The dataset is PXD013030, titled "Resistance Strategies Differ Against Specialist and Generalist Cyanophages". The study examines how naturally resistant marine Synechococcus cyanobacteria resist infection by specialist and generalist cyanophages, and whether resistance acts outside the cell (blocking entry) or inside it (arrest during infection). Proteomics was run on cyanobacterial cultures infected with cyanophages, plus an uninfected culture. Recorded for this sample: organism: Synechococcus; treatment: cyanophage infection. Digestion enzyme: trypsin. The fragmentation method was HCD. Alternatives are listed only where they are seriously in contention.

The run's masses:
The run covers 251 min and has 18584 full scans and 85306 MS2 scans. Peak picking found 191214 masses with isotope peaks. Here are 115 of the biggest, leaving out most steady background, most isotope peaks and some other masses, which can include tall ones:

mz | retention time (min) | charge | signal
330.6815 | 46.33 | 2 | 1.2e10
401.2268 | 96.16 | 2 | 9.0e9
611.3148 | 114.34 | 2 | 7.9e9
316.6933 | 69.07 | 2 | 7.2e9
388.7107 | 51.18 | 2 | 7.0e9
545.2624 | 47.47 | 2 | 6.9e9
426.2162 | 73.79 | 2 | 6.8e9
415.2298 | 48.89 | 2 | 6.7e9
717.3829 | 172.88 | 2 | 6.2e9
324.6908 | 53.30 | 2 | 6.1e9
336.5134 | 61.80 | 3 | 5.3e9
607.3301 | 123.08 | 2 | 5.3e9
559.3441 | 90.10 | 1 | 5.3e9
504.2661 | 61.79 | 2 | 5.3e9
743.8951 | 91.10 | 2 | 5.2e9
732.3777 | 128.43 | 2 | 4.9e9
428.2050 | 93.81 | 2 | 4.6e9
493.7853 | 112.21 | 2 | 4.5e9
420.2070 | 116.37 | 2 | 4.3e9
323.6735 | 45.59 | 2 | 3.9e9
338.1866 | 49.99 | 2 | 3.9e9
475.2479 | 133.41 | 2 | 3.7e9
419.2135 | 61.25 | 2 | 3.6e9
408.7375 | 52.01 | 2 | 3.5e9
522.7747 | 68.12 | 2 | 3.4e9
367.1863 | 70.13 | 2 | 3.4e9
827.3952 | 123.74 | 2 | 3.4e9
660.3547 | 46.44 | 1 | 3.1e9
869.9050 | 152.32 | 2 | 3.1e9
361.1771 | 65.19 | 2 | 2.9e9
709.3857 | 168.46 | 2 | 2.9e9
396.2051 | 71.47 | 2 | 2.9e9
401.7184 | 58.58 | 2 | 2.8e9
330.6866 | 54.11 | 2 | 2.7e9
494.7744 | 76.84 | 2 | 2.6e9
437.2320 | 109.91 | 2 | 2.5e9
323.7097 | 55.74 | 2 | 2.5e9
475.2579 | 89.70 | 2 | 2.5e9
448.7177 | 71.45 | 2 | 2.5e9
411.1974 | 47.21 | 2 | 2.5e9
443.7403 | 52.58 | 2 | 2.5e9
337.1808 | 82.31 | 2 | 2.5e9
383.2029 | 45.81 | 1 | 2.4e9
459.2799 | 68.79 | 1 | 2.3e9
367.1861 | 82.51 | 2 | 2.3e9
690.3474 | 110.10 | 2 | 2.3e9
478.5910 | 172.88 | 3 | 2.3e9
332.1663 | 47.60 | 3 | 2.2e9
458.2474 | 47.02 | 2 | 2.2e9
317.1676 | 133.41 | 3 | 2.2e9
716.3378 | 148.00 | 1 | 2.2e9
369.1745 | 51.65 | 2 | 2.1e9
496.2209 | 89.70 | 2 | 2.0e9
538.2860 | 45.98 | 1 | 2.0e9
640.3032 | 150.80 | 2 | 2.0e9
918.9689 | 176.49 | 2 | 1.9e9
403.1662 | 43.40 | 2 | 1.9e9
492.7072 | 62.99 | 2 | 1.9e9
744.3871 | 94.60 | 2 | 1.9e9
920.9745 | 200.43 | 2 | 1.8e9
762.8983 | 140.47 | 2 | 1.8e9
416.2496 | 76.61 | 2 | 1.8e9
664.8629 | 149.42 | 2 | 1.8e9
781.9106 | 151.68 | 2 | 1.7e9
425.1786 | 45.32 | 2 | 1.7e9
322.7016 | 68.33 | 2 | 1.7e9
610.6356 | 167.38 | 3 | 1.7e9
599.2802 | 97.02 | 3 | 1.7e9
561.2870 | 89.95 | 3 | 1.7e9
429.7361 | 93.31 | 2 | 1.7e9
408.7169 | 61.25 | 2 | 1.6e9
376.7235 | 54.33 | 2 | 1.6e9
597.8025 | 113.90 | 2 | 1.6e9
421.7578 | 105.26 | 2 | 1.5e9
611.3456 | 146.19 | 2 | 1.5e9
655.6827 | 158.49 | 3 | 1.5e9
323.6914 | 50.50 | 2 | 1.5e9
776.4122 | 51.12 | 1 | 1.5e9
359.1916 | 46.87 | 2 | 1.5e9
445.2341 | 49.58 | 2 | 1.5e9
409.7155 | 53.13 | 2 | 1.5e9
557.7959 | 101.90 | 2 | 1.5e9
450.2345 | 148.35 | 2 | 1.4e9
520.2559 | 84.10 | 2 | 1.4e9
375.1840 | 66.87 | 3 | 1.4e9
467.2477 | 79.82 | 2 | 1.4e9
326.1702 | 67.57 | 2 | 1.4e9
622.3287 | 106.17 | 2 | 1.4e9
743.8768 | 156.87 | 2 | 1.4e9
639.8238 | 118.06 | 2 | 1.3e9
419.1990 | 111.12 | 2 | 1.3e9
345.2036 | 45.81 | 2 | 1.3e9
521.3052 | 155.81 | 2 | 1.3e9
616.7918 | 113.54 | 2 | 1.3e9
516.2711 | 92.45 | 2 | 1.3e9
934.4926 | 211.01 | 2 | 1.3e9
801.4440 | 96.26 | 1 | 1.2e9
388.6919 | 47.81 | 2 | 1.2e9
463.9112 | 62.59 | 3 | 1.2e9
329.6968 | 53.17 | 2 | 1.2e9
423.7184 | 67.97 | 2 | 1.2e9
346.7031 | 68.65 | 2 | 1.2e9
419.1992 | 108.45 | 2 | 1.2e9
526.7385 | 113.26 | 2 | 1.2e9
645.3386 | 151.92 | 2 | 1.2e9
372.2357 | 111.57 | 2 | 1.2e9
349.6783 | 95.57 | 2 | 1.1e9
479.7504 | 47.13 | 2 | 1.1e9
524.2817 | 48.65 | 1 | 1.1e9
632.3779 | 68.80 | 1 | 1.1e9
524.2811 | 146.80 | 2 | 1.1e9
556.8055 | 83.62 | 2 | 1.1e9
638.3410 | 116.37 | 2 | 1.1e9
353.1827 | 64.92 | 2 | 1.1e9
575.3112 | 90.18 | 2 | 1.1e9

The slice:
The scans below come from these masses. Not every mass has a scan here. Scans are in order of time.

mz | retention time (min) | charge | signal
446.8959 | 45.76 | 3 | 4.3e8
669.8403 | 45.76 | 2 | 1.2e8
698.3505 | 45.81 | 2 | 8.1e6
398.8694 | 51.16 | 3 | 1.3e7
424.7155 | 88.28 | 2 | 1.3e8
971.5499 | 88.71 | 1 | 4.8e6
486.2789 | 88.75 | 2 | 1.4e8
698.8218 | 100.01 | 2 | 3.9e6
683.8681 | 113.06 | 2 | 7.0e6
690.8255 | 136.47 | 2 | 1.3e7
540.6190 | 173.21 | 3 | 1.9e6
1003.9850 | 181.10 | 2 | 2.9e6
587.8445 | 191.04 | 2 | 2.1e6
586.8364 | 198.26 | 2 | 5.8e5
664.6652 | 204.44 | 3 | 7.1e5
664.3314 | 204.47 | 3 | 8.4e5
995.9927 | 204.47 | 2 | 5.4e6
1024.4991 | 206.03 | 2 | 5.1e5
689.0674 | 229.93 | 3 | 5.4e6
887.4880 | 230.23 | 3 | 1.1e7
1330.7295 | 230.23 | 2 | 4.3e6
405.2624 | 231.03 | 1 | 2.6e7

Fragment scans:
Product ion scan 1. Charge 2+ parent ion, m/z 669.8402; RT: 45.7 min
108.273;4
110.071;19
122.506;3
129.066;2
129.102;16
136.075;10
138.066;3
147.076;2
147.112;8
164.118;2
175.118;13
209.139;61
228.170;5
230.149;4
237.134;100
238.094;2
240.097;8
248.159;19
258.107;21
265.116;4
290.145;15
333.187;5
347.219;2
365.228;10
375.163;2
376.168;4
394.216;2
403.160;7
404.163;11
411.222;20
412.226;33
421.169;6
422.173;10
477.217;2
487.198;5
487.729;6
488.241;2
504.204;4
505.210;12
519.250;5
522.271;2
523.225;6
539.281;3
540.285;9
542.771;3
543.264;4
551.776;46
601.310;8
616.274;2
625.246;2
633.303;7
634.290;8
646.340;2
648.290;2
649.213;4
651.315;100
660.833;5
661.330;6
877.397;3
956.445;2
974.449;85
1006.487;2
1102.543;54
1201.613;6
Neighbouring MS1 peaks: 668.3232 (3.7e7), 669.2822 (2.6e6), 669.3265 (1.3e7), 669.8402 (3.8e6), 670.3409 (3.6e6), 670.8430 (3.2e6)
Top candidate: HVKPTQEGETGR (confidence 99%)
Labelled peaks: 110.071 [Imm-H]; 175.118 [y1]; 209.139 [a2]; 228.170 [VK internal]; 237.134 [b2]; 240.097 [QE-H2O internal]; 258.107 [QE internal]; 333.187 [y3]; 347.219 [b3-H2O]; 365.228 [b3]; 487.729 [y9^2+]; 519.250 [y5]; 542.771 [y10-H2O^2+]; 543.264 [y10-NH3^2+]; 551.776 [y10^2+]; 601.310 [y11^2+]; 648.290 [y6]; 660.833 [p-H2O^2+]; 661.330 [p-NH3^2+]; 877.397 [y8]; 956.445 [y9-H2O]; 974.449 [y9]; 1006.487 [b9]; 1102.543 [y10]; 1201.613 [y11]

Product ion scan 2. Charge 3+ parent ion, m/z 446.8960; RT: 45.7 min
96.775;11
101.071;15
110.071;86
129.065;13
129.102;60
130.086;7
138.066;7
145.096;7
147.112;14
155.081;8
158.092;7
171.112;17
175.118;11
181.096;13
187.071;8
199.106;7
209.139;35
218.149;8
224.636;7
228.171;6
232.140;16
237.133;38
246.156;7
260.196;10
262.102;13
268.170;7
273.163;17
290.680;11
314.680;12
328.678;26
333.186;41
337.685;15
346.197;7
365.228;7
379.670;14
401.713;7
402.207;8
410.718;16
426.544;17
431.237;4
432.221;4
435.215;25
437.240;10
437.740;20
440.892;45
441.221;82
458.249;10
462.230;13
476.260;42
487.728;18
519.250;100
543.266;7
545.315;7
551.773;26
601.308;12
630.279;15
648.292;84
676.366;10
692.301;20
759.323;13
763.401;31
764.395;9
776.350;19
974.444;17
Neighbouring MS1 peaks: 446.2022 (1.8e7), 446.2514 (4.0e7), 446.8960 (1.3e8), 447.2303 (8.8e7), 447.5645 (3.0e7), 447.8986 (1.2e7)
The same neutral mass as scan 1, in a different charge state and at about the same time. The peaks in common include that scan's y1, y3, y5, y6, y9, y9^2+, y10^2+ and y11^2+.
Top candidate: HVKPTQEGETGR (confidence 99%)
Labelled peaks: 101.071 [Imm-Q]; 110.071 [Imm-H]; 158.092 [y1-NH3]; 171.112 [PT-CO internal]; 175.118 [y1]; 181.096 [PT-H2O internal]; 187.071 [EG internal]; 199.106 [PT internal]; 209.139 [a2]; 228.171 [VK internal]; 232.140 [y2]; 237.133 [b2]; 273.163 [b5-H2O^2+]; 333.186 [y3]; 337.685 [b6-NH3^2+]; 346.197 [b6^2+]; 365.228 [b3]; 379.670 [y7-H2O^2+]; 401.713 [b7-H2O^2+]; 402.207 [b7-NH3^2+]; 410.718 [b7^2+]; 440.892 [p-H2O^3+]; 441.221 [p-NH3^3+]; 462.230 [y4]; 487.728 [y9^2+]; 519.250 [y5]; 543.266 [y10-NH3^2+]; 545.315 [b5-H2O]; 551.773 [y10^2+]; 601.308 [y11^2+]; 630.279 [y6-H2O]; 648.292 [y6]; 759.323 [y7-NH3]; 776.350 [y7]; 974.444 [y9]

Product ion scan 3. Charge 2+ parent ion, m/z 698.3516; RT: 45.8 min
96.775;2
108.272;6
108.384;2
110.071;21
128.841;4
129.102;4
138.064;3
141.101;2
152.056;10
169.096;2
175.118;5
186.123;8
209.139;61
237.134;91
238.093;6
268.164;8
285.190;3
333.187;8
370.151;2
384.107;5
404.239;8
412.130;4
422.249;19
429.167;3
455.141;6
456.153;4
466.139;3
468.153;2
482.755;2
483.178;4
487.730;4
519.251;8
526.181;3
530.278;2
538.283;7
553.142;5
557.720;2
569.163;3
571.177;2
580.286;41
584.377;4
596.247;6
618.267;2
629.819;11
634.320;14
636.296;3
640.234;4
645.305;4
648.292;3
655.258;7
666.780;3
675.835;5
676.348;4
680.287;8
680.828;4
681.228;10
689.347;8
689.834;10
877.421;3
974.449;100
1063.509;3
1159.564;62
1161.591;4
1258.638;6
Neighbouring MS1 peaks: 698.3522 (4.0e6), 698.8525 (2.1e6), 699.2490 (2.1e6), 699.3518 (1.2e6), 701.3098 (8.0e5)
Relative to scan 2, this peptide measures about 57.02 Da heavier. Recurring here: scan 2's b2, y1, y3, y5, y6, y9 and y9^2+. Moved by the same mass, divided by the ion's charge: that scan's b3 to 422.249, y10^2+ to 580.286, y11^2+ to 629.819.
Top candidate: HVK(cam)PTQEGETGR (confidence 90%)
Labelled peaks: 110.071 [Imm-H]; 175.118 [y1]; 209.139 [a2]; 237.134 [b2]; 285.190 [VK(cam) internal]; 333.187 [y3]; 404.239 [b3-H2O]; 422.249 [b3]; 487.730 [y9^2+]; 519.251 [y5]; 580.286 [y10^2+]; 629.819 [y11^2+]; 648.292 [y6]; 689.347 [p-H2O^2+]; 689.834 [p-NH3^2+]; 974.449 [y9]; 1063.509 [b9]; 1159.564 [y10]; 1258.638 [y11]

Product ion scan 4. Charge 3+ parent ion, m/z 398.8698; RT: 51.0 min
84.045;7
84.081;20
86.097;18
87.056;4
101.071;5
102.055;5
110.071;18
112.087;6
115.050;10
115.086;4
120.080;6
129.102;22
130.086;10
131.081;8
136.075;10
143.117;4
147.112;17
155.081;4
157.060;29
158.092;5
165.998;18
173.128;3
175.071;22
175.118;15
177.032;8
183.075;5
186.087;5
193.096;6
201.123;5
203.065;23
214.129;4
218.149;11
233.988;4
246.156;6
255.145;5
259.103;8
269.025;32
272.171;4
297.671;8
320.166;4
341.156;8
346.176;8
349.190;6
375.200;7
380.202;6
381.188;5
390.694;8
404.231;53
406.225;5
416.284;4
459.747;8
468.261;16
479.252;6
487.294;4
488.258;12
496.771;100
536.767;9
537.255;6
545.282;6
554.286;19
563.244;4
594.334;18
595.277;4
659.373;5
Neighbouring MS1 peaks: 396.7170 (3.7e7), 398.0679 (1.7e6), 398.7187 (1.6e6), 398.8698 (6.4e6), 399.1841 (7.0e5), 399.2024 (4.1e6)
Top candidate: SDGQGRPPGAPR (confidence 99%)
Labelled peaks: 84.045 [Imm-Q-NH3]; 101.071 [Imm-Q]; 112.087 [Imm-R-NH3]; 155.081 [PG internal]; 158.092 [y1-NH3]; 175.071 [a2]; 175.118 [y1]; 186.087 [GQ internal]; 203.065 [b2]; 214.129 [GR internal]; 255.145 [y2-NH3]; 272.171 [y2]; 297.671 [y6^2+]; 404.231 [y8^2+]; 459.747 [y9-NH3^2+]; 468.261 [y9^2+]; 488.258 [y10-NH3^2+]; 496.771 [y10^2+]; 545.282 [y11-H2O^2+]; 554.286 [y11^2+]; 594.334 [y6]

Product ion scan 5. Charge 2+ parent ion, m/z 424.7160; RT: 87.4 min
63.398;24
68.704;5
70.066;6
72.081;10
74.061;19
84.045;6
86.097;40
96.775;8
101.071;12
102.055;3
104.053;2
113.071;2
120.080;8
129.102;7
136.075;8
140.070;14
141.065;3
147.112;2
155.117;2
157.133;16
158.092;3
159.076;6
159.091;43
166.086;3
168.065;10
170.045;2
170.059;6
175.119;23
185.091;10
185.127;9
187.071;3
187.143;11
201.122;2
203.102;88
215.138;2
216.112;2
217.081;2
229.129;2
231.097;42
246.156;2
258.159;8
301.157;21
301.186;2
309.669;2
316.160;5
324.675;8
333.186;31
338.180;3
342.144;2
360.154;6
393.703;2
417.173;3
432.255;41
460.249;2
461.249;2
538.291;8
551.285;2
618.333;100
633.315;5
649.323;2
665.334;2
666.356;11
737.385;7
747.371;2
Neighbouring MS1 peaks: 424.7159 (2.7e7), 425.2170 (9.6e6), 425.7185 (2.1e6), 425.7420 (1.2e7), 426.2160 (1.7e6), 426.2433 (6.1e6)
Top candidate: TEWVSAR (confidence 99%)
Labelled peaks: 72.081 [Imm-V]; 74.061 [a1]; 84.045 [Imm-E-H2O]; 102.055 [Imm-E]; 141.065 [SA-H2O internal]; 158.092 [y1-NH3]; 159.076 [SA internal]; 159.091 [Imm-W]; 175.119 [y1]; 203.102 [a2]; 229.129 [y2-NH3]; 231.097 [b2]; 246.156 [y2]; 301.157 [y5-NH3^2+]; 309.669 [y5^2+]; 316.160 [y3-NH3]; 333.186 [y3]; 417.173 [b3]; 432.255 [y4]; 618.333 [y5]; 747.371 [y6]

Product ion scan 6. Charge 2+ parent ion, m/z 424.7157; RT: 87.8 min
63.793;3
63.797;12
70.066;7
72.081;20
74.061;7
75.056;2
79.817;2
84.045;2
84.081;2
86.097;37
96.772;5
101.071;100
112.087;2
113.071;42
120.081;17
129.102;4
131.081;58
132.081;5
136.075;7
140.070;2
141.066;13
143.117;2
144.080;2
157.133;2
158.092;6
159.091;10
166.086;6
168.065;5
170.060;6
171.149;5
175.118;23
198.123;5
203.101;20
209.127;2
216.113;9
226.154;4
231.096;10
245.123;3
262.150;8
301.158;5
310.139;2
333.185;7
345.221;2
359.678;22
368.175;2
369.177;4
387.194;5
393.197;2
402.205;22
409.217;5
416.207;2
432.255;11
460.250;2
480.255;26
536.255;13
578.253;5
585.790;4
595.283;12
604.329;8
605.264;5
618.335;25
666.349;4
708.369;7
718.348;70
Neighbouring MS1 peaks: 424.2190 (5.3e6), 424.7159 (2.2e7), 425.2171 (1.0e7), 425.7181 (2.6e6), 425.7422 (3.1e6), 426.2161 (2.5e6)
Same precursor as scan 5 and at about the same time. The peaks in common include that scan's b2, y1, y3, y4 and y5.
Top candidate: TEWVSAR (confidence 85%); else another sequence or form (confidence 15%)
Labelled peaks: 72.081 [Imm-V]; 74.061 [a1]; 84.045 [Imm-E-H2O]; 112.087 [Imm-R-NH3]; 158.092 [y1-NH3]; 159.091 [Imm-W]; 175.118 [y1]; 203.101 [a2]; 231.096 [b2]; 301.158 [y5-NH3^2+]; 333.185 [y3]; 416.207 [p-NH3^2+]; 432.255 [y4]; 618.335 [y5]

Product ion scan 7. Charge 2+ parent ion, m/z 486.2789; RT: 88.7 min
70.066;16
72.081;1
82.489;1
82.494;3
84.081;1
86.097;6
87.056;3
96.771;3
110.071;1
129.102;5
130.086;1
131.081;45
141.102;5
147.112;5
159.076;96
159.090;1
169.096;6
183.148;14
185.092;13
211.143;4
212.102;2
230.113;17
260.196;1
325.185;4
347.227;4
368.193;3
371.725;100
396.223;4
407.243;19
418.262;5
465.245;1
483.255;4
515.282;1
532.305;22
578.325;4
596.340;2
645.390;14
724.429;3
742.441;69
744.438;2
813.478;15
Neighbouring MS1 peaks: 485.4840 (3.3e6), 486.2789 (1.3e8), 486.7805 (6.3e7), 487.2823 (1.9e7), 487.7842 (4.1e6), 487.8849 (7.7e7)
Top candidate: SAAPINASLK (confidence 99%)
Labelled peaks: 70.066 [Imm-P]; 84.081 [Imm-K-NH3]; 86.097 [Imm-L/I]; 87.056 [Imm-N]; 129.102 [y1-H2O]; 130.086 [y1-NH3]; 131.081 [a2]; 141.102 [AP-CO internal]; 147.112 [y1]; 159.076 [b2]; 169.096 [AP internal]; 183.148 [PI-CO internal]; 211.143 [PI internal]; 212.102 [b3-H2O]; 230.113 [b3]; 260.196 [y2]; 325.185 [PIN internal]; 347.227 [y3]; 371.725 [y7^2+]; 396.223 [APIN internal]; 407.243 [y8^2+]; 418.262 [y4]; 483.255 [PINAS internal]; 515.282 [y5-NH3]; 532.305 [y5]; 596.340 [PINASL internal]; 645.390 [y6]; 724.429 [y7-H2O]; 742.441 [y7]; 813.478 [y8]

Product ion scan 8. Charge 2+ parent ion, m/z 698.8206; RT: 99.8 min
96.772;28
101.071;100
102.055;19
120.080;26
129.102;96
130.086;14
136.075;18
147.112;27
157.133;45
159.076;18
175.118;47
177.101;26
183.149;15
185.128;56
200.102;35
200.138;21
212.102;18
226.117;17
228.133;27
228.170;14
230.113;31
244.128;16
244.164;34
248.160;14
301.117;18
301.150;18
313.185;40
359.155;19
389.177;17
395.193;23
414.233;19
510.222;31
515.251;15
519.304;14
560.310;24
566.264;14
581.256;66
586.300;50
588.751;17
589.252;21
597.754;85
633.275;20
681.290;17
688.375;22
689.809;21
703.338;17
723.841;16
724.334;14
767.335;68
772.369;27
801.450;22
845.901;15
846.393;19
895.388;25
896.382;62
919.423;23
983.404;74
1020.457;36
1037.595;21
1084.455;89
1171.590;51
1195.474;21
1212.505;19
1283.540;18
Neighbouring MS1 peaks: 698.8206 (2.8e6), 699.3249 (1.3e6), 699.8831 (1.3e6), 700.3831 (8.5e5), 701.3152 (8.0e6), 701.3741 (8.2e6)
Top candidate: IAQTSEWADM(ox)TK (confidence 99%)
Labelled peaks: 101.071 [Imm-Q]; 102.055 [Imm-E]; 129.102 [y1-H2O]; 130.086 [y1-NH3]; 147.112 [y1]; 157.133 [a2]; 185.128 [b2]; 200.102 [AQ internal]; 212.102 [QT-H2O internal]; 230.113 [QT internal]; 248.160 [y2]; 301.150 [AQT internal]; 313.185 [b3]; 395.193 [y3]; 414.233 [b4]; 510.222 [y4]; 581.256 [y5]; 597.754 [y10-H2O^2+]; 633.275 [y11-H2O^2+]; 689.809 [p-H2O^2+]; 703.338 [y6-CH4SO]; 767.335 [y6]; 896.382 [y7]; 983.404 [y8]; 1020.457 [y9-CH4SO]; 1084.455 [y9]; 1195.474 [y10-NH3]; 1212.505 [y10]; 1283.540 [y11]

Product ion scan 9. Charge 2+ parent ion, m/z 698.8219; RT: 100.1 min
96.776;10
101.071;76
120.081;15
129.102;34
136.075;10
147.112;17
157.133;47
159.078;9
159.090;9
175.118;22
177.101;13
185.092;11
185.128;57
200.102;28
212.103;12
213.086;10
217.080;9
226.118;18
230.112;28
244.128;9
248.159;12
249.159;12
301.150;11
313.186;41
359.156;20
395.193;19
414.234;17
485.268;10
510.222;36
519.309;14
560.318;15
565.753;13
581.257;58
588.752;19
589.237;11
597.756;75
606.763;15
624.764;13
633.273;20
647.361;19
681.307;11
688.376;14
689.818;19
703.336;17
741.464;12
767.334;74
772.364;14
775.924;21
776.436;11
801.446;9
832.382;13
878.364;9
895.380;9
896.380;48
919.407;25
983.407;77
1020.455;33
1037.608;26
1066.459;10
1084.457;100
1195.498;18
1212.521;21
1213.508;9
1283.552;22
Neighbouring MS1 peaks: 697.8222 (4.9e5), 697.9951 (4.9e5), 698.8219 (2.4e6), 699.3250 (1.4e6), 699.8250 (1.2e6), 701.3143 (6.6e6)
Same precursor as scan 8 and at about the same time. The peaks in common include that scan's y4, y5, y6, y7, y8, y9, y10 and y11.
Top candidate: IAQTSEWADM(ox)TK (confidence 99%)
Labelled peaks: 101.071 [Imm-Q]; 129.102 [y1-H2O]; 147.112 [y1]; 157.133 [a2]; 159.090 [Imm-W]; 185.128 [b2]; 200.102 [AQ internal]; 212.103 [QT-H2O internal]; 217.080 [SE internal]; 230.112 [QT internal]; 248.159 [y2]; 301.150 [AQT internal]; 313.186 [b3]; 395.193 [y3]; 414.234 [b4]; 510.222 [y4]; 581.257 [y5]; 597.756 [y10-H2O^2+]; 606.763 [y10^2+]; 633.273 [y11-H2O^2+]; 689.818 [p-H2O^2+]; 703.336 [y6-CH4SO]; 767.334 [y6]; 832.382 [y7-CH4SO]; 878.364 [y7-H2O]; 896.380 [y7]; 919.407 [y8-CH4SO]; 983.407 [y8]; 1020.455 [y9-CH4SO]; 1066.459 [y9-H2O]; 1084.457 [y9]; 1195.498 [y10-NH3]; 1212.521 [y10]; 1283.552 [y11]

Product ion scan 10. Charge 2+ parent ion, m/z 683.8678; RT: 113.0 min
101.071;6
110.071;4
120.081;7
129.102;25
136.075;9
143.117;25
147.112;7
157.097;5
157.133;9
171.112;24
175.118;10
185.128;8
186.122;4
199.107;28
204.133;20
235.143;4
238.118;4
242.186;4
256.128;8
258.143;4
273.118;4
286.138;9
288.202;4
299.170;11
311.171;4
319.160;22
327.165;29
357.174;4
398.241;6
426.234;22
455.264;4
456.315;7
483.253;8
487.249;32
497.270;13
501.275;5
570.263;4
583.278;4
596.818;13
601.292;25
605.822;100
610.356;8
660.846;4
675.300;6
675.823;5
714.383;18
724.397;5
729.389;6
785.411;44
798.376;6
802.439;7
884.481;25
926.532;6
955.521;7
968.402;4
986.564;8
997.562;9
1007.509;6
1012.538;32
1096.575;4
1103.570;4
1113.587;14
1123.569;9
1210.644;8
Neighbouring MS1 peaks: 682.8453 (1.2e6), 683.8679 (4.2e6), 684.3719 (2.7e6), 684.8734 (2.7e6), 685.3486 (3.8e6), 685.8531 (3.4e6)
Top candidate: GVPTGAVAINPAN(deam)GK (confidence 99%)
Labelled peaks: 129.102 [a2]; 143.117 [AV-CO internal]; 147.112 [y1]; 157.097 [b2]; 157.133 [AI-CO internal]; 171.112 [AV internal]; 185.128 [AI internal]; 186.122 [y2-H2O]; 199.107 [PT internal]; 204.133 [y2]; 238.118 [PTG-H2O internal]; 256.128 [PTG internal]; 299.170 [AIN internal]; 319.160 [y3]; 327.165 [PTGA internal]; 398.241 [VAIN internal]; 426.234 [PTGAV internal]; 483.253 [b6]; 487.249 [y5]; 497.270 [PTGAVA internal]; 596.818 [y13-H2O^2+]; 601.292 [y6]; 605.822 [y13^2+]; 714.383 [y7]; 785.411 [y8]; 884.481 [y9]; 955.521 [y10]; 1012.538 [y11]; 1113.587 [y12]; 1210.644 [y13]

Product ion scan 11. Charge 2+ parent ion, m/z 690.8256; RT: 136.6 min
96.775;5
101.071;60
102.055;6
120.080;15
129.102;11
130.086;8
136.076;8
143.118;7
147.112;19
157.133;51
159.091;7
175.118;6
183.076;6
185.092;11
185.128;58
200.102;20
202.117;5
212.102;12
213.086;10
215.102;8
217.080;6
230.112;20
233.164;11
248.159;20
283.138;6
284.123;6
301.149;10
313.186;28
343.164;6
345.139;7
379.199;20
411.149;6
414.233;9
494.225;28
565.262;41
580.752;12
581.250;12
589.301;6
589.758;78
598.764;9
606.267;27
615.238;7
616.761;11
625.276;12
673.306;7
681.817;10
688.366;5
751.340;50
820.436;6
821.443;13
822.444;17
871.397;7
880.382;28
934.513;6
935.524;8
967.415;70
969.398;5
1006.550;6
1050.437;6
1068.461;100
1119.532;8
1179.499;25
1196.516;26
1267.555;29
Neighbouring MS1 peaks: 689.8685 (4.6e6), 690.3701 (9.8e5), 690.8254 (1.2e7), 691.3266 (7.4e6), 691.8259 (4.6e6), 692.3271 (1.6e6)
Against scan 8, this peptide measures about 15.99 Da lighter. Recurring here: that scan's b2, b3, b4, y1 and y2. Shifted by that mass: that scan's y3 to 379.199, y4 to 494.225, y5 to 565.262, y6 to 751.340, y7 to 880.382.
Top candidate: IAQTSEWADMTK (confidence 99%)
Labelled peaks: 101.071 [Imm-Q]; 102.055 [Imm-E]; 129.102 [y1-H2O]; 130.086 [y1-NH3]; 147.112 [y1]; 157.133 [a2]; 159.091 [Imm-W]; 185.128 [b2]; 200.102 [AQ internal]; 202.117 [QT-CO internal]; 212.102 [QT-H2O internal]; 217.080 [SE internal]; 230.112 [QT internal]; 248.159 [y2]; 283.138 [AQT-H2O internal]; 301.149 [AQT internal]; 313.186 [b3]; 379.199 [y3]; 414.233 [b4]; 494.225 [y4]; 565.262 [y5]; 589.758 [y10-H2O^2+]; 598.764 [y10^2+]; 625.276 [y11-H2O^2+]; 681.817 [p-H2O^2+]; 751.340 [y6]; 880.382 [y7]; 967.415 [y8]; 1068.461 [y9]; 1179.499 [y10-NH3]; 1196.516 [y10]; 1267.555 [y11]

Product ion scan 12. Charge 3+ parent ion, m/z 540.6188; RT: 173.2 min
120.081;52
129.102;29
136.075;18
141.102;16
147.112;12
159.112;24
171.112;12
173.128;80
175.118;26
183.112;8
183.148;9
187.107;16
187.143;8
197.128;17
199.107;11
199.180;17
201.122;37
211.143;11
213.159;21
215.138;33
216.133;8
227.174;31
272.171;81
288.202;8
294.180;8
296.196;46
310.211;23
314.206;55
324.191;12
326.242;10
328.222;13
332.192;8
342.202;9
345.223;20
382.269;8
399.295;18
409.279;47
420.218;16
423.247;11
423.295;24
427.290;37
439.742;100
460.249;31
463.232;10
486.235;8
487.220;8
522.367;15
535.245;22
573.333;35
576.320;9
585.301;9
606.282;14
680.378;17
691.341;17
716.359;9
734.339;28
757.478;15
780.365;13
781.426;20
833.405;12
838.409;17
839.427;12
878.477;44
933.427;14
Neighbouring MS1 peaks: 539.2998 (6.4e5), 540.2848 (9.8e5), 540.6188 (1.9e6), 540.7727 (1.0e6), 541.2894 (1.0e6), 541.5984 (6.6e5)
Top candidate: SKPEFTENILDGLR picked at isotope +1 (confidence 90%)
Labelled peaks: 120.081 [Imm-F]; 175.118 [y1]; 199.107 [b2-NH3]; 216.133 [b2]; 288.202 [y2]; 345.223 [y3]; 460.249 [y4]; 573.333 [y5]; 933.427 [b8]

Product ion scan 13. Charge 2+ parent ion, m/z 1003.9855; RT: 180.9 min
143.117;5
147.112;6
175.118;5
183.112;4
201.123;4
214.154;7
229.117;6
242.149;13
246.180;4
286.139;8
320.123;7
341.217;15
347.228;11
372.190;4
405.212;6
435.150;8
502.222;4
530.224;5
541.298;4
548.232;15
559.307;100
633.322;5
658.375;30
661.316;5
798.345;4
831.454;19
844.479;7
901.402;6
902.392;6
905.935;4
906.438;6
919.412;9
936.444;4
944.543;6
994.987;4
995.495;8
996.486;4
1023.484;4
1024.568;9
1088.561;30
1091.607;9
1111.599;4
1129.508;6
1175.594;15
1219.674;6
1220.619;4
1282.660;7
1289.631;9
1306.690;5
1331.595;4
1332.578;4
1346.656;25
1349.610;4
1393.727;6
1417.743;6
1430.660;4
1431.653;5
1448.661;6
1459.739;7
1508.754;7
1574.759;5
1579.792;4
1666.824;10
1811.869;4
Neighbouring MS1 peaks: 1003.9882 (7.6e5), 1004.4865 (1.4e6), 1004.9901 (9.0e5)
Top candidate: LDGFDLGNSPM(ox)SVVPDTVK (confidence 99%)
Labelled peaks: 147.112 [y1]; 201.123 [a2]; 229.117 [b2]; 246.180 [y2]; 286.139 [b3]; 320.123 [DGF internal]; 347.228 [y3]; 435.150 [DGFD internal]; 530.224 [b5-H2O]; 541.298 [y5-H2O]; 548.232 [b5]; 559.307 [y5]; 633.322 [a6]; 658.375 [y6]; 661.316 [b6]; 844.479 [y8]; 901.402 [b9-H2O]; 902.392 [b9-NH3]; 919.412 [b9]; 994.987 [p-H2O^2+]; 995.495 [p-H2O^2+ isotope]; 1024.568 [y10-CH4SO]; 1088.561 [y10]; 1111.599 [y11-CH4SO]; 1175.594 [y11]; 1282.660 [y13-CH4SO]; 1289.631 [y12]; 1331.595 [b13-H2O]; 1332.578 [b13-NH3]; 1346.656 [y13]; 1349.610 [b13]; 1430.660 [b14-H2O]; 1431.653 [b14-NH3]; 1448.661 [b14]; 1459.739 [y14]; 1574.759 [y15]

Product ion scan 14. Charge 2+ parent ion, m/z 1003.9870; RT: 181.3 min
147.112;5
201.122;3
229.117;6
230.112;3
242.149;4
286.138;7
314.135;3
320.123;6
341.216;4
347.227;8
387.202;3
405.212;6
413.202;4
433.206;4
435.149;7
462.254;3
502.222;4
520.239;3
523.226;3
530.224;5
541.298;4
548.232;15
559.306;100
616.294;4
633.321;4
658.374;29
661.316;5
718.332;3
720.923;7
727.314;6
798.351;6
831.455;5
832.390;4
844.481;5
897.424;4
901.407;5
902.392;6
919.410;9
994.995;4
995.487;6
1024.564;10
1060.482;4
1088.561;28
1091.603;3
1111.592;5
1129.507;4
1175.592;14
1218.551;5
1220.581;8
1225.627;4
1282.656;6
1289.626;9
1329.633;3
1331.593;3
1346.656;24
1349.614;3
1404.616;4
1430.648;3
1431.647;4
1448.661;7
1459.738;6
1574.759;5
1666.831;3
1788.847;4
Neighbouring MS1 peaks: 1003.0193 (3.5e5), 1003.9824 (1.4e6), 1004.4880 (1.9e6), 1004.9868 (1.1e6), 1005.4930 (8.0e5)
Same precursor as scan 13 and at about the same time. The peaks in common include scan 13's y6, y8, y10, y11, y12, y13, y14 and y15.
Top candidate: LDGFDLGNSPM(ox)SVVPDTVK (confidence 99%)
Labelled peaks: 147.112 [y1]; 201.122 [a2]; 229.117 [b2]; 286.138 [b3]; 314.135 [PDT internal]; 320.123 [DGF internal]; 347.227 [y3]; 405.212 [a4]; 413.202 [VPDT internal]; 433.206 [b4]; 435.149 [DGFD internal]; 462.254 [y4]; 520.239 [a5]; 530.224 [b5-H2O]; 541.298 [y5-H2O]; 548.232 [b5]; 559.306 [y5]; 633.321 [a6]; 658.374 [y6]; 661.316 [b6]; 718.332 [b7]; 844.481 [y8]; 901.407 [b9-H2O]; 902.392 [b9-NH3]; 919.410 [b9]; 1024.564 [y10-CH4SO]; 1088.561 [y10]; 1111.592 [y11-CH4SO]; 1175.592 [y11]; 1282.656 [y13-CH4SO]; 1289.626 [y12]; 1329.633 [y13-NH3]; 1331.593 [b13-H2O]; 1346.656 [y13]; 1430.648 [b14-H2O]; 1431.647 [b14-NH3]; 1448.661 [b14]; 1459.738 [y14]; 1574.759 [y15]

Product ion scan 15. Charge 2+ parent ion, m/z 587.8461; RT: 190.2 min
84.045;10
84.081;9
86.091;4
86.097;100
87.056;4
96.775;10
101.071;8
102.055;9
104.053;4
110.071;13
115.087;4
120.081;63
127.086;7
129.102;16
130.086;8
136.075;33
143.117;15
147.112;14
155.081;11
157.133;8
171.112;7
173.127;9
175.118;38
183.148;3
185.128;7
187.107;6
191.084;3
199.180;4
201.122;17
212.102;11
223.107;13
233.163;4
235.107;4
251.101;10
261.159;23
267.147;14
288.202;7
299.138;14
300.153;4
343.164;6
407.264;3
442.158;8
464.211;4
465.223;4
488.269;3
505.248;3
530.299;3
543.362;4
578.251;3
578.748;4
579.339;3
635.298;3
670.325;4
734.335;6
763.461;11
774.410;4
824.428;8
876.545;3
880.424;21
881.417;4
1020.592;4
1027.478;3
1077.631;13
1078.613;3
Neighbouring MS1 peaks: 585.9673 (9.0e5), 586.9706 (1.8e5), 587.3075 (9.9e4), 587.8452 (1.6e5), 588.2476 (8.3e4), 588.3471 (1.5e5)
Top candidate: PGGSITAALFLK (confidence 99%)
Labelled peaks: 84.081 [Imm-K-NH3]; 86.097 [Imm-L/I]; 120.081 [Imm-F]; 127.086 [a2]; 129.102 [y1-H2O]; 130.086 [y1-NH3]; 147.112 [y1]; 155.081 [b2]; 212.102 [b3]; 299.138 [b4]; 407.264 [y3]; 579.339 [p-NH3^2+]; 763.461 [y7]; 876.545 [y8]; 1020.592 [y10]; 1077.631 [y11]

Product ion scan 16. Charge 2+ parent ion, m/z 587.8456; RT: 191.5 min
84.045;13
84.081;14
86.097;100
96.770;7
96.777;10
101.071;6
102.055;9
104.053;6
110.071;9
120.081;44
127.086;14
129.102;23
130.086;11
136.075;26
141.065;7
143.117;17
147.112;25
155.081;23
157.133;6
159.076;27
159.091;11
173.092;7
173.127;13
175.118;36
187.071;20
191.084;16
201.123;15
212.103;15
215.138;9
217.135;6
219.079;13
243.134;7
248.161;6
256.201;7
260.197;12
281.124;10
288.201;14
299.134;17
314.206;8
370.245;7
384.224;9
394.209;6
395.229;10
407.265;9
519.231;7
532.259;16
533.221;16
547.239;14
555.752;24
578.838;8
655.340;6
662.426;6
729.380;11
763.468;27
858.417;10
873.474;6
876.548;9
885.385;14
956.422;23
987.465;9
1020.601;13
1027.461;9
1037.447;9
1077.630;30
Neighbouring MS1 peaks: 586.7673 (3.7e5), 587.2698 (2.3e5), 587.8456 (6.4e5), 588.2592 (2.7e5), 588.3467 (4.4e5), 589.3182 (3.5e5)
Same precursor as scan 15. Shared peaks include that scan's b3, b4, y1, y3, y7, y8, y10 and y11.
Top candidate: PGGSITAALFLK (confidence 99%)
Labelled peaks: 84.081 [Imm-K-NH3]; 86.097 [Imm-L/I]; 120.081 [Imm-F]; 127.086 [a2]; 129.102 [y1-H2O]; 130.086 [y1-NH3]; 147.112 [y1]; 155.081 [b2]; 173.092 [TA internal]; 173.127 [SI-CO internal]; 201.123 [SI internal]; 212.103 [b3]; 215.138 [IT internal]; 260.197 [y2]; 281.124 [b4-H2O]; 299.134 [b4]; 394.209 [b5-H2O]; 407.265 [y3]; 578.838 [p-H2O^2+]; 655.340 [b8]; 662.426 [y6]; 763.468 [y7]; 876.548 [y8]; 1020.601 [y10]; 1077.630 [y11]

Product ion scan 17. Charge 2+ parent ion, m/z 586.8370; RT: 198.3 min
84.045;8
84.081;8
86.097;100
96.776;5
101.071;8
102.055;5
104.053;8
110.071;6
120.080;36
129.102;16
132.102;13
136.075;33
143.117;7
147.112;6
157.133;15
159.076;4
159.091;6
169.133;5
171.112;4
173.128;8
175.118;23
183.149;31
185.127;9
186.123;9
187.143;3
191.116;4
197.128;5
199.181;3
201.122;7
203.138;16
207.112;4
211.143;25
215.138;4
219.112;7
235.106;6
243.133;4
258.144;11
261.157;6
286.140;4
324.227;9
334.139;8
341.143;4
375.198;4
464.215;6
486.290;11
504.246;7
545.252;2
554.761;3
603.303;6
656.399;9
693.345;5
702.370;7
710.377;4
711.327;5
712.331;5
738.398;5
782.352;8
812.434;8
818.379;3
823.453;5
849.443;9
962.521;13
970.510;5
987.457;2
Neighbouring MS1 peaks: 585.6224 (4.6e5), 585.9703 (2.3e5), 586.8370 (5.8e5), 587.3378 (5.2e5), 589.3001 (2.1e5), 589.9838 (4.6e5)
Top candidate: PILFVVENNK (confidence 99%)
Labelled peaks: 84.045 [Imm-E-H2O]; 84.081 [Imm-K-NH3]; 86.097 [Imm-L/I]; 102.055 [Imm-E]; 120.080 [Imm-F]; 129.102 [y1-H2O]; 147.112 [y1]; 183.149 [a2]; 211.143 [b2]; 261.157 [y2]; 324.227 [b3]; 375.198 [y3]; 504.246 [y4]; 603.303 [y5]; 702.370 [y6]; 849.443 [y7]; 962.521 [y8]

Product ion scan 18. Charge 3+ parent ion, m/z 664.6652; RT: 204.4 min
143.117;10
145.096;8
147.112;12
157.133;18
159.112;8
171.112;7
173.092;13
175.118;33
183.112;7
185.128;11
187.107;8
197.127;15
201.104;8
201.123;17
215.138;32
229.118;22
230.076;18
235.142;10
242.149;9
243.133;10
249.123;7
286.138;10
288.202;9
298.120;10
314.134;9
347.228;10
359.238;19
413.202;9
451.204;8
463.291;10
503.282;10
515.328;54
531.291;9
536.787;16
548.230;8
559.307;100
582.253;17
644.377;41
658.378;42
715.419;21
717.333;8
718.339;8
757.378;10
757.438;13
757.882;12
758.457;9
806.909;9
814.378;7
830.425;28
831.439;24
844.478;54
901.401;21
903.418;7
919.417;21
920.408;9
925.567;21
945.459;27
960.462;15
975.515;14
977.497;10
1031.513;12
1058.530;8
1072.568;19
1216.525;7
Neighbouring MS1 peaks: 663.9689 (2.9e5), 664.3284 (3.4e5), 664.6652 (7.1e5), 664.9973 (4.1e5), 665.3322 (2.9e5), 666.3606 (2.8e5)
Top candidate: LDGFDLGNSPMSVVPDTVK picked at isotope +1 (confidence 99%)
Labelled peaks: 147.112 [y1]; 201.123 [a2]; 229.118 [b2]; 286.138 [b3]; 314.134 [PDT internal]; 347.228 [y3]; 413.202 [VPDT internal]; 536.787 [y10^2+]; 548.230 [b5]; 559.307 [y5]; 658.378 [y6]; 718.339 [b7]; 757.438 [y7]; 814.378 [b8-H2O]; 844.478 [y8]; 901.401 [b9-H2O]; 919.417 [b9]; 975.515 [y9]; 1072.568 [y10]; 1216.525 [b12-H2O]

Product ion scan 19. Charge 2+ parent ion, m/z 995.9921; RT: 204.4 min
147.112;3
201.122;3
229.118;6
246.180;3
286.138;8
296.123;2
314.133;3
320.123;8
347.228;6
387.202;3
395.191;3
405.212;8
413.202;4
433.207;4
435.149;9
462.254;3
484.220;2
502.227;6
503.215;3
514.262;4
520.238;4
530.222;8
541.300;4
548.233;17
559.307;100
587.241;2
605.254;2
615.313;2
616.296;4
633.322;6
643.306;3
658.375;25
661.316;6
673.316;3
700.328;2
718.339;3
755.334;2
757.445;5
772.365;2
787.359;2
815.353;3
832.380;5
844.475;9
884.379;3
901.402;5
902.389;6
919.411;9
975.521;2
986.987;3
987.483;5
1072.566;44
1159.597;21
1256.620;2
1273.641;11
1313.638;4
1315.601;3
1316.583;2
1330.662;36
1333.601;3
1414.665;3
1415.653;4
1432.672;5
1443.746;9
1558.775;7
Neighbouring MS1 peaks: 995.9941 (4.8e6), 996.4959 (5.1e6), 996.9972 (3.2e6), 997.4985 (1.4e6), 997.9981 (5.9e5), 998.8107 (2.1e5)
Relative to scan 13, the neutral mass is about 15.99 Da lighter. Shared peaks include that scan's b6, b9, y1, y2, y3, y5, y6 and y8. Moved by the same mass: scan 13's b13 to 1333.601, b14 to 1432.672, y10 to 1072.566, y11 to 1159.597, y12 to 1273.641.
Top candidate: LDGFDLGNSPMSVVPDTVK (confidence 99%)
Labelled peaks: 147.112 [y1]; 201.122 [a2]; 229.118 [b2]; 246.180 [y2]; 286.138 [b3]; 296.123 [PDT-H2O internal]; 314.133 [PDT internal]; 320.123 [DGF internal]; 347.228 [y3]; 405.212 [a4]; 413.202 [VPDT internal]; 433.207 [b4]; 435.149 [DGFD internal]; 462.254 [y4]; 520.238 [a5]; 530.222 [b5-H2O]; 541.300 [y5-H2O]; 548.233 [b5]; 559.307 [y5]; 633.322 [a6]; 643.306 [b6-H2O]; 658.375 [y6]; 661.316 [b6]; 700.328 [b7-H2O]; 718.339 [b7]; 757.445 [y7]; 815.353 [b8-NH3]; 832.380 [b8]; 844.475 [y8]; 901.402 [b9-H2O]; 902.389 [b9-NH3]; 919.411 [b9]; 975.521 [y9]; 986.987 [p-H2O^2+]; 987.483 [p-NH3^2+]; 1072.566 [y10]; 1159.597 [y11]; 1256.620 [y12-NH3]; 1273.641 [y12]; 1313.638 [y13-NH3]; 1315.601 [b13-H2O]; 1316.583 [b13-NH3]; 1330.662 [y13]; 1333.601 [b13]; 1414.665 [b14-H2O]; 1415.653 [b14-NH3]; 1432.672 [b14]; 1443.746 [y14]; 1558.775 [y15]

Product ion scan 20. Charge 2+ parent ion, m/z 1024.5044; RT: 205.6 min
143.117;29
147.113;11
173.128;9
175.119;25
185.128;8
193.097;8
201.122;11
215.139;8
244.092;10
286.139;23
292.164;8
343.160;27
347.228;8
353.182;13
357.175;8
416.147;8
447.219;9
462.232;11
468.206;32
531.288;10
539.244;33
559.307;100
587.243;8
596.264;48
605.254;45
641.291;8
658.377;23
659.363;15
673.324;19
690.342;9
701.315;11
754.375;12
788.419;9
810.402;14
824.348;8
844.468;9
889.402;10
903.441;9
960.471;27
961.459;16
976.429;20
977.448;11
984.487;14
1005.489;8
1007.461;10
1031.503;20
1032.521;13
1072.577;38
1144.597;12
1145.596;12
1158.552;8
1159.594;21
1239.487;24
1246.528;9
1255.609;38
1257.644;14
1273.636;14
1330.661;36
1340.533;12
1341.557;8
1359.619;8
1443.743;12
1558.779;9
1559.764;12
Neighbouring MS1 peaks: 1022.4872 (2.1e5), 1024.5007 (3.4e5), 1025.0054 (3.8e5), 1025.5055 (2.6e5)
Relative to scan 19, the neutral mass is about 57.02 Da heavier. The peaks in common include that scan's y6, y8, y10, y11, y12, y13, y14 and y15. Shifted by that mass: that scan's b2 to 286.139, b3 to 343.160, b5 to 605.254, b8 to 889.402, b9 to 976.429.
Top candidate: (cam)-LDGFDLGNSPMSVVPDTVK (confidence 55%); else LD(cam)GFDLGNSPMSVVPDTVK (confidence 15%); else another sequence or form (confidence 30%)
Labelled peaks for the leading candidate: 143.117 [a1]; 147.113 [y1]; 173.128 [TV-CO internal]; 201.122 [TV internal]; 286.139 [b2]; 343.160 [b3]; 347.228 [y3]; 559.307 [y5]; 587.243 [b5-H2O]; 605.254 [b5]; 658.377 [y6]; 844.468 [y8]; 889.402 [b8]; 976.429 [b9]; 1072.577 [y10]; 1159.594 [y11]; 1273.636 [y12]; 1330.661 [y13]; 1443.743 [y14]; 1558.779 [y15]

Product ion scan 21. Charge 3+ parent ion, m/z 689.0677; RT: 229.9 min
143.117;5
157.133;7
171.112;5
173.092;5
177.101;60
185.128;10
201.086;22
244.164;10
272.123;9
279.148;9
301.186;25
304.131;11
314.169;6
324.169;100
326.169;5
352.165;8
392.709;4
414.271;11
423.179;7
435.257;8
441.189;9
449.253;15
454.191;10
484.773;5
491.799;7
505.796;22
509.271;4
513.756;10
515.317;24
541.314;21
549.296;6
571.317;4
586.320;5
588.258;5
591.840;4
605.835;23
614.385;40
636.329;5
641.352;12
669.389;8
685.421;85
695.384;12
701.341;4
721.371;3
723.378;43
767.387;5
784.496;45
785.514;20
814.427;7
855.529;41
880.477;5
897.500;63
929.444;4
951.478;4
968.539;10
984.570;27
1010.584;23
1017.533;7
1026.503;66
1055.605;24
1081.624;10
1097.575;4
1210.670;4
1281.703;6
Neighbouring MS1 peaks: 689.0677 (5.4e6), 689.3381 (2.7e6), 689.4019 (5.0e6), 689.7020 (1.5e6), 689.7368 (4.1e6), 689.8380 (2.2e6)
Top candidate: ALEK(cam)GIDILAEAVAVTLGPK (confidence 70%); else another sequence or form (confidence 30%)
Labelled peaks: 143.117 [GI-CO internal]; 157.133 [a2]; 171.112 [GI internal]; 173.092 [AE-CO internal]; 185.128 [b2]; 201.086 [AE internal]; 244.164 [y2]; 272.123 [AEA internal]; 301.186 [y3]; 314.169 [b3]; 392.709 [b7^2+]; 414.271 [y4]; 449.253 [b8^2+]; 505.796 [b9^2+]; 515.317 [y5]; 541.314 [b10^2+]; 605.835 [b11^2+]; 614.385 [y6]; 641.352 [b12^2+]; 669.389 [b6]; 685.421 [y7]; 767.387 [b7-NH3]; 784.496 [y8]; 855.529 [y9]; 880.477 [b8-NH3]; 897.500 [b8]; 984.570 [y10]; 1010.584 [b9]; 1055.605 [y11]; 1081.624 [b10]; 1210.670 [b11]; 1281.703 [b12]

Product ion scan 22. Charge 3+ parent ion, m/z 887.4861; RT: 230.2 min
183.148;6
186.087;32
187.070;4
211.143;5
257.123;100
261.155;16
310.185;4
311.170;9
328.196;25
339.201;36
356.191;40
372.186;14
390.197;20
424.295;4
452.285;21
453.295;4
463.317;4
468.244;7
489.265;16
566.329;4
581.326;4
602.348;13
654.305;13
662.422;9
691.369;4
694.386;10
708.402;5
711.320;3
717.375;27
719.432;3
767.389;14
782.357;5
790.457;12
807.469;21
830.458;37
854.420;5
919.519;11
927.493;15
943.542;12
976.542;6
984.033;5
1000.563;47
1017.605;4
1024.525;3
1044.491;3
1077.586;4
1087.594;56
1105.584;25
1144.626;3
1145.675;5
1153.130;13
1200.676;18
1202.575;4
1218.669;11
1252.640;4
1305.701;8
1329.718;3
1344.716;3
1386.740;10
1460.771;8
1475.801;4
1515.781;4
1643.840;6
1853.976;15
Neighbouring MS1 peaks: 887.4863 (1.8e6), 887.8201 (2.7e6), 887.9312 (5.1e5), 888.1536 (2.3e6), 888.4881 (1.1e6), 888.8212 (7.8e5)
Top candidate: ANAVPIQLPIGAEGELSGIIDLVENK (confidence 99%)
Labelled peaks: 183.148 [PI-CO internal]; 186.087 [b2]; 187.070 [EG internal]; 211.143 [PI internal]; 257.123 [b3]; 261.155 [y2]; 328.196 [a4]; 339.201 [PIQ internal]; 356.191 [b4]; 372.186 [y3-H2O]; 390.197 [y3]; 452.285 [PIQL internal]; 468.244 [PIGAE internal]; 489.265 [y4]; 566.329 [b6]; 602.348 [y5]; 662.422 [PIQLPI internal]; 694.386 [b7]; 717.375 [y6]; 807.469 [b8]; 830.458 [y7]; 927.493 [y18^2+]; 943.542 [y8]; 984.033 [y19^2+]; 1000.563 [y9]; 1017.605 [b10]; 1087.594 [y10]; 1144.626 [y22-NH3^2+]; 1153.130 [y22^2+]; 1200.676 [y11]; 1329.718 [y12]; 1386.740 [y13]; 1460.771 [b15]; 1515.781 [y14]; 1643.840 [y16]; 1853.976 [y18]

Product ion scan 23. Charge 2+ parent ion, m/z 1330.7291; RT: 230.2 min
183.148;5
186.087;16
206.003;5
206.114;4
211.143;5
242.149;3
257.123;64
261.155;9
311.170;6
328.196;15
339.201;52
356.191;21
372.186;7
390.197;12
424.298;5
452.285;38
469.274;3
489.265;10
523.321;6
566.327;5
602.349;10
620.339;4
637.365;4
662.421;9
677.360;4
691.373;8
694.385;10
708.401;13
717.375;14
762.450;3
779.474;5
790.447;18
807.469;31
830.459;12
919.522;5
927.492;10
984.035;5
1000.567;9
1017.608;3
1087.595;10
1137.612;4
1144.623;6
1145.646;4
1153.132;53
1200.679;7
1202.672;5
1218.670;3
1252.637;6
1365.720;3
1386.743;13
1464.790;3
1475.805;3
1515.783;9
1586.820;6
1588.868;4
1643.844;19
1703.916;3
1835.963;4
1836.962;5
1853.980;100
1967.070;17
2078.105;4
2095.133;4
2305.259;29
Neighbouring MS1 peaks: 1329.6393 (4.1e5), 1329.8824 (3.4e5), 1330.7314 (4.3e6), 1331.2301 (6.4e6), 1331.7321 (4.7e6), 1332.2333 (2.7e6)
The same neutral mass as scan 22, in a different charge state and at about the same time. Recurring here: that scan's y11, y13, y14, y16, y18, y18^2+, y19^2+ and y22^2+.
Top candidate: ANAVPIQLPIGAEGELSGIIDLVENK (confidence 99%)
Labelled peaks: 183.148 [PI-CO internal]; 186.087 [b2]; 211.143 [PI internal]; 242.149 [IQ internal]; 257.123 [b3]; 261.155 [y2]; 328.196 [a4]; 339.201 [PIQ internal]; 356.191 [b4]; 372.186 [y3-H2O]; 390.197 [y3]; 452.285 [PIQL internal]; 489.265 [y4]; 566.327 [b6]; 602.349 [y5]; 662.421 [PIQLPI internal]; 677.360 [b7-NH3]; 694.385 [b7]; 717.375 [y6]; 779.474 [a8]; 790.447 [b8-NH3]; 807.469 [b8]; 830.459 [y7]; 927.492 [y18^2+]; 984.035 [y19^2+]; 1000.567 [y9]; 1017.608 [b10]; 1087.595 [y10]; 1144.623 [y22-NH3^2+]; 1153.132 [y22^2+]; 1200.679 [y11]; 1202.672 [y23^2+]; 1386.743 [y13]; 1515.783 [y14]; 1586.820 [y15]; 1643.844 [y16]; 1835.963 [y18-H2O]; 1836.962 [y18-NH3]; 1853.980 [y18]; 1967.070 [y19]; 2078.105 [y20-NH3]; 2095.133 [y20]; 2305.259 [y22]

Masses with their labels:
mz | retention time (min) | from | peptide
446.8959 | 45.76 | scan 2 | HVKPTQEGETGR
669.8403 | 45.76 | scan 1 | HVKPTQEGETGR
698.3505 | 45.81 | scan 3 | HVK(cam)PTQEGETGR
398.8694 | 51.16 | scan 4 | SDGQGRPPGAPR
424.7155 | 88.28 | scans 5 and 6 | TEWVSAR
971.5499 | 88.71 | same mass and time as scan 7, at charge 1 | SAAPINASLK
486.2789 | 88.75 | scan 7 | SAAPINASLK
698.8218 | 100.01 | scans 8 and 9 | IAQTSEWADM(ox)TK
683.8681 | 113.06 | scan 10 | GVPTGAVAINPAN(deam)GK
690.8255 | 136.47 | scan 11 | IAQTSEWADMTK
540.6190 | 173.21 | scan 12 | SKPEFTENILDGLR picked at isotope +1
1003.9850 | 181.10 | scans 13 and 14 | LDGFDLGNSPM(ox)SVVPDTVK
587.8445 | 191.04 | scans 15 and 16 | PGGSITAALFLK
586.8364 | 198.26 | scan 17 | PILFVVENNK
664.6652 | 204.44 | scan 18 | LDGFDLGNSPMSVVPDTVK picked at isotope +1
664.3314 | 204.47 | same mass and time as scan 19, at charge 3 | LDGFDLGNSPMSVVPDTVK
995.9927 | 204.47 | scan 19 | LDGFDLGNSPMSVVPDTVK
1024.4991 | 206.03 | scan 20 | (cam)-LDGFDLGNSPMSVVPDTVK (uncertain)
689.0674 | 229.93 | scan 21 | ALEK(cam)GIDILAEAVAVTLGPK (uncertain)
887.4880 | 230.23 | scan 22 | ANAVPIQLPIGAEGELSGIIDLVENK
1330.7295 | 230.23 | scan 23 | ANAVPIQLPIGAEGELSGIIDLVENK
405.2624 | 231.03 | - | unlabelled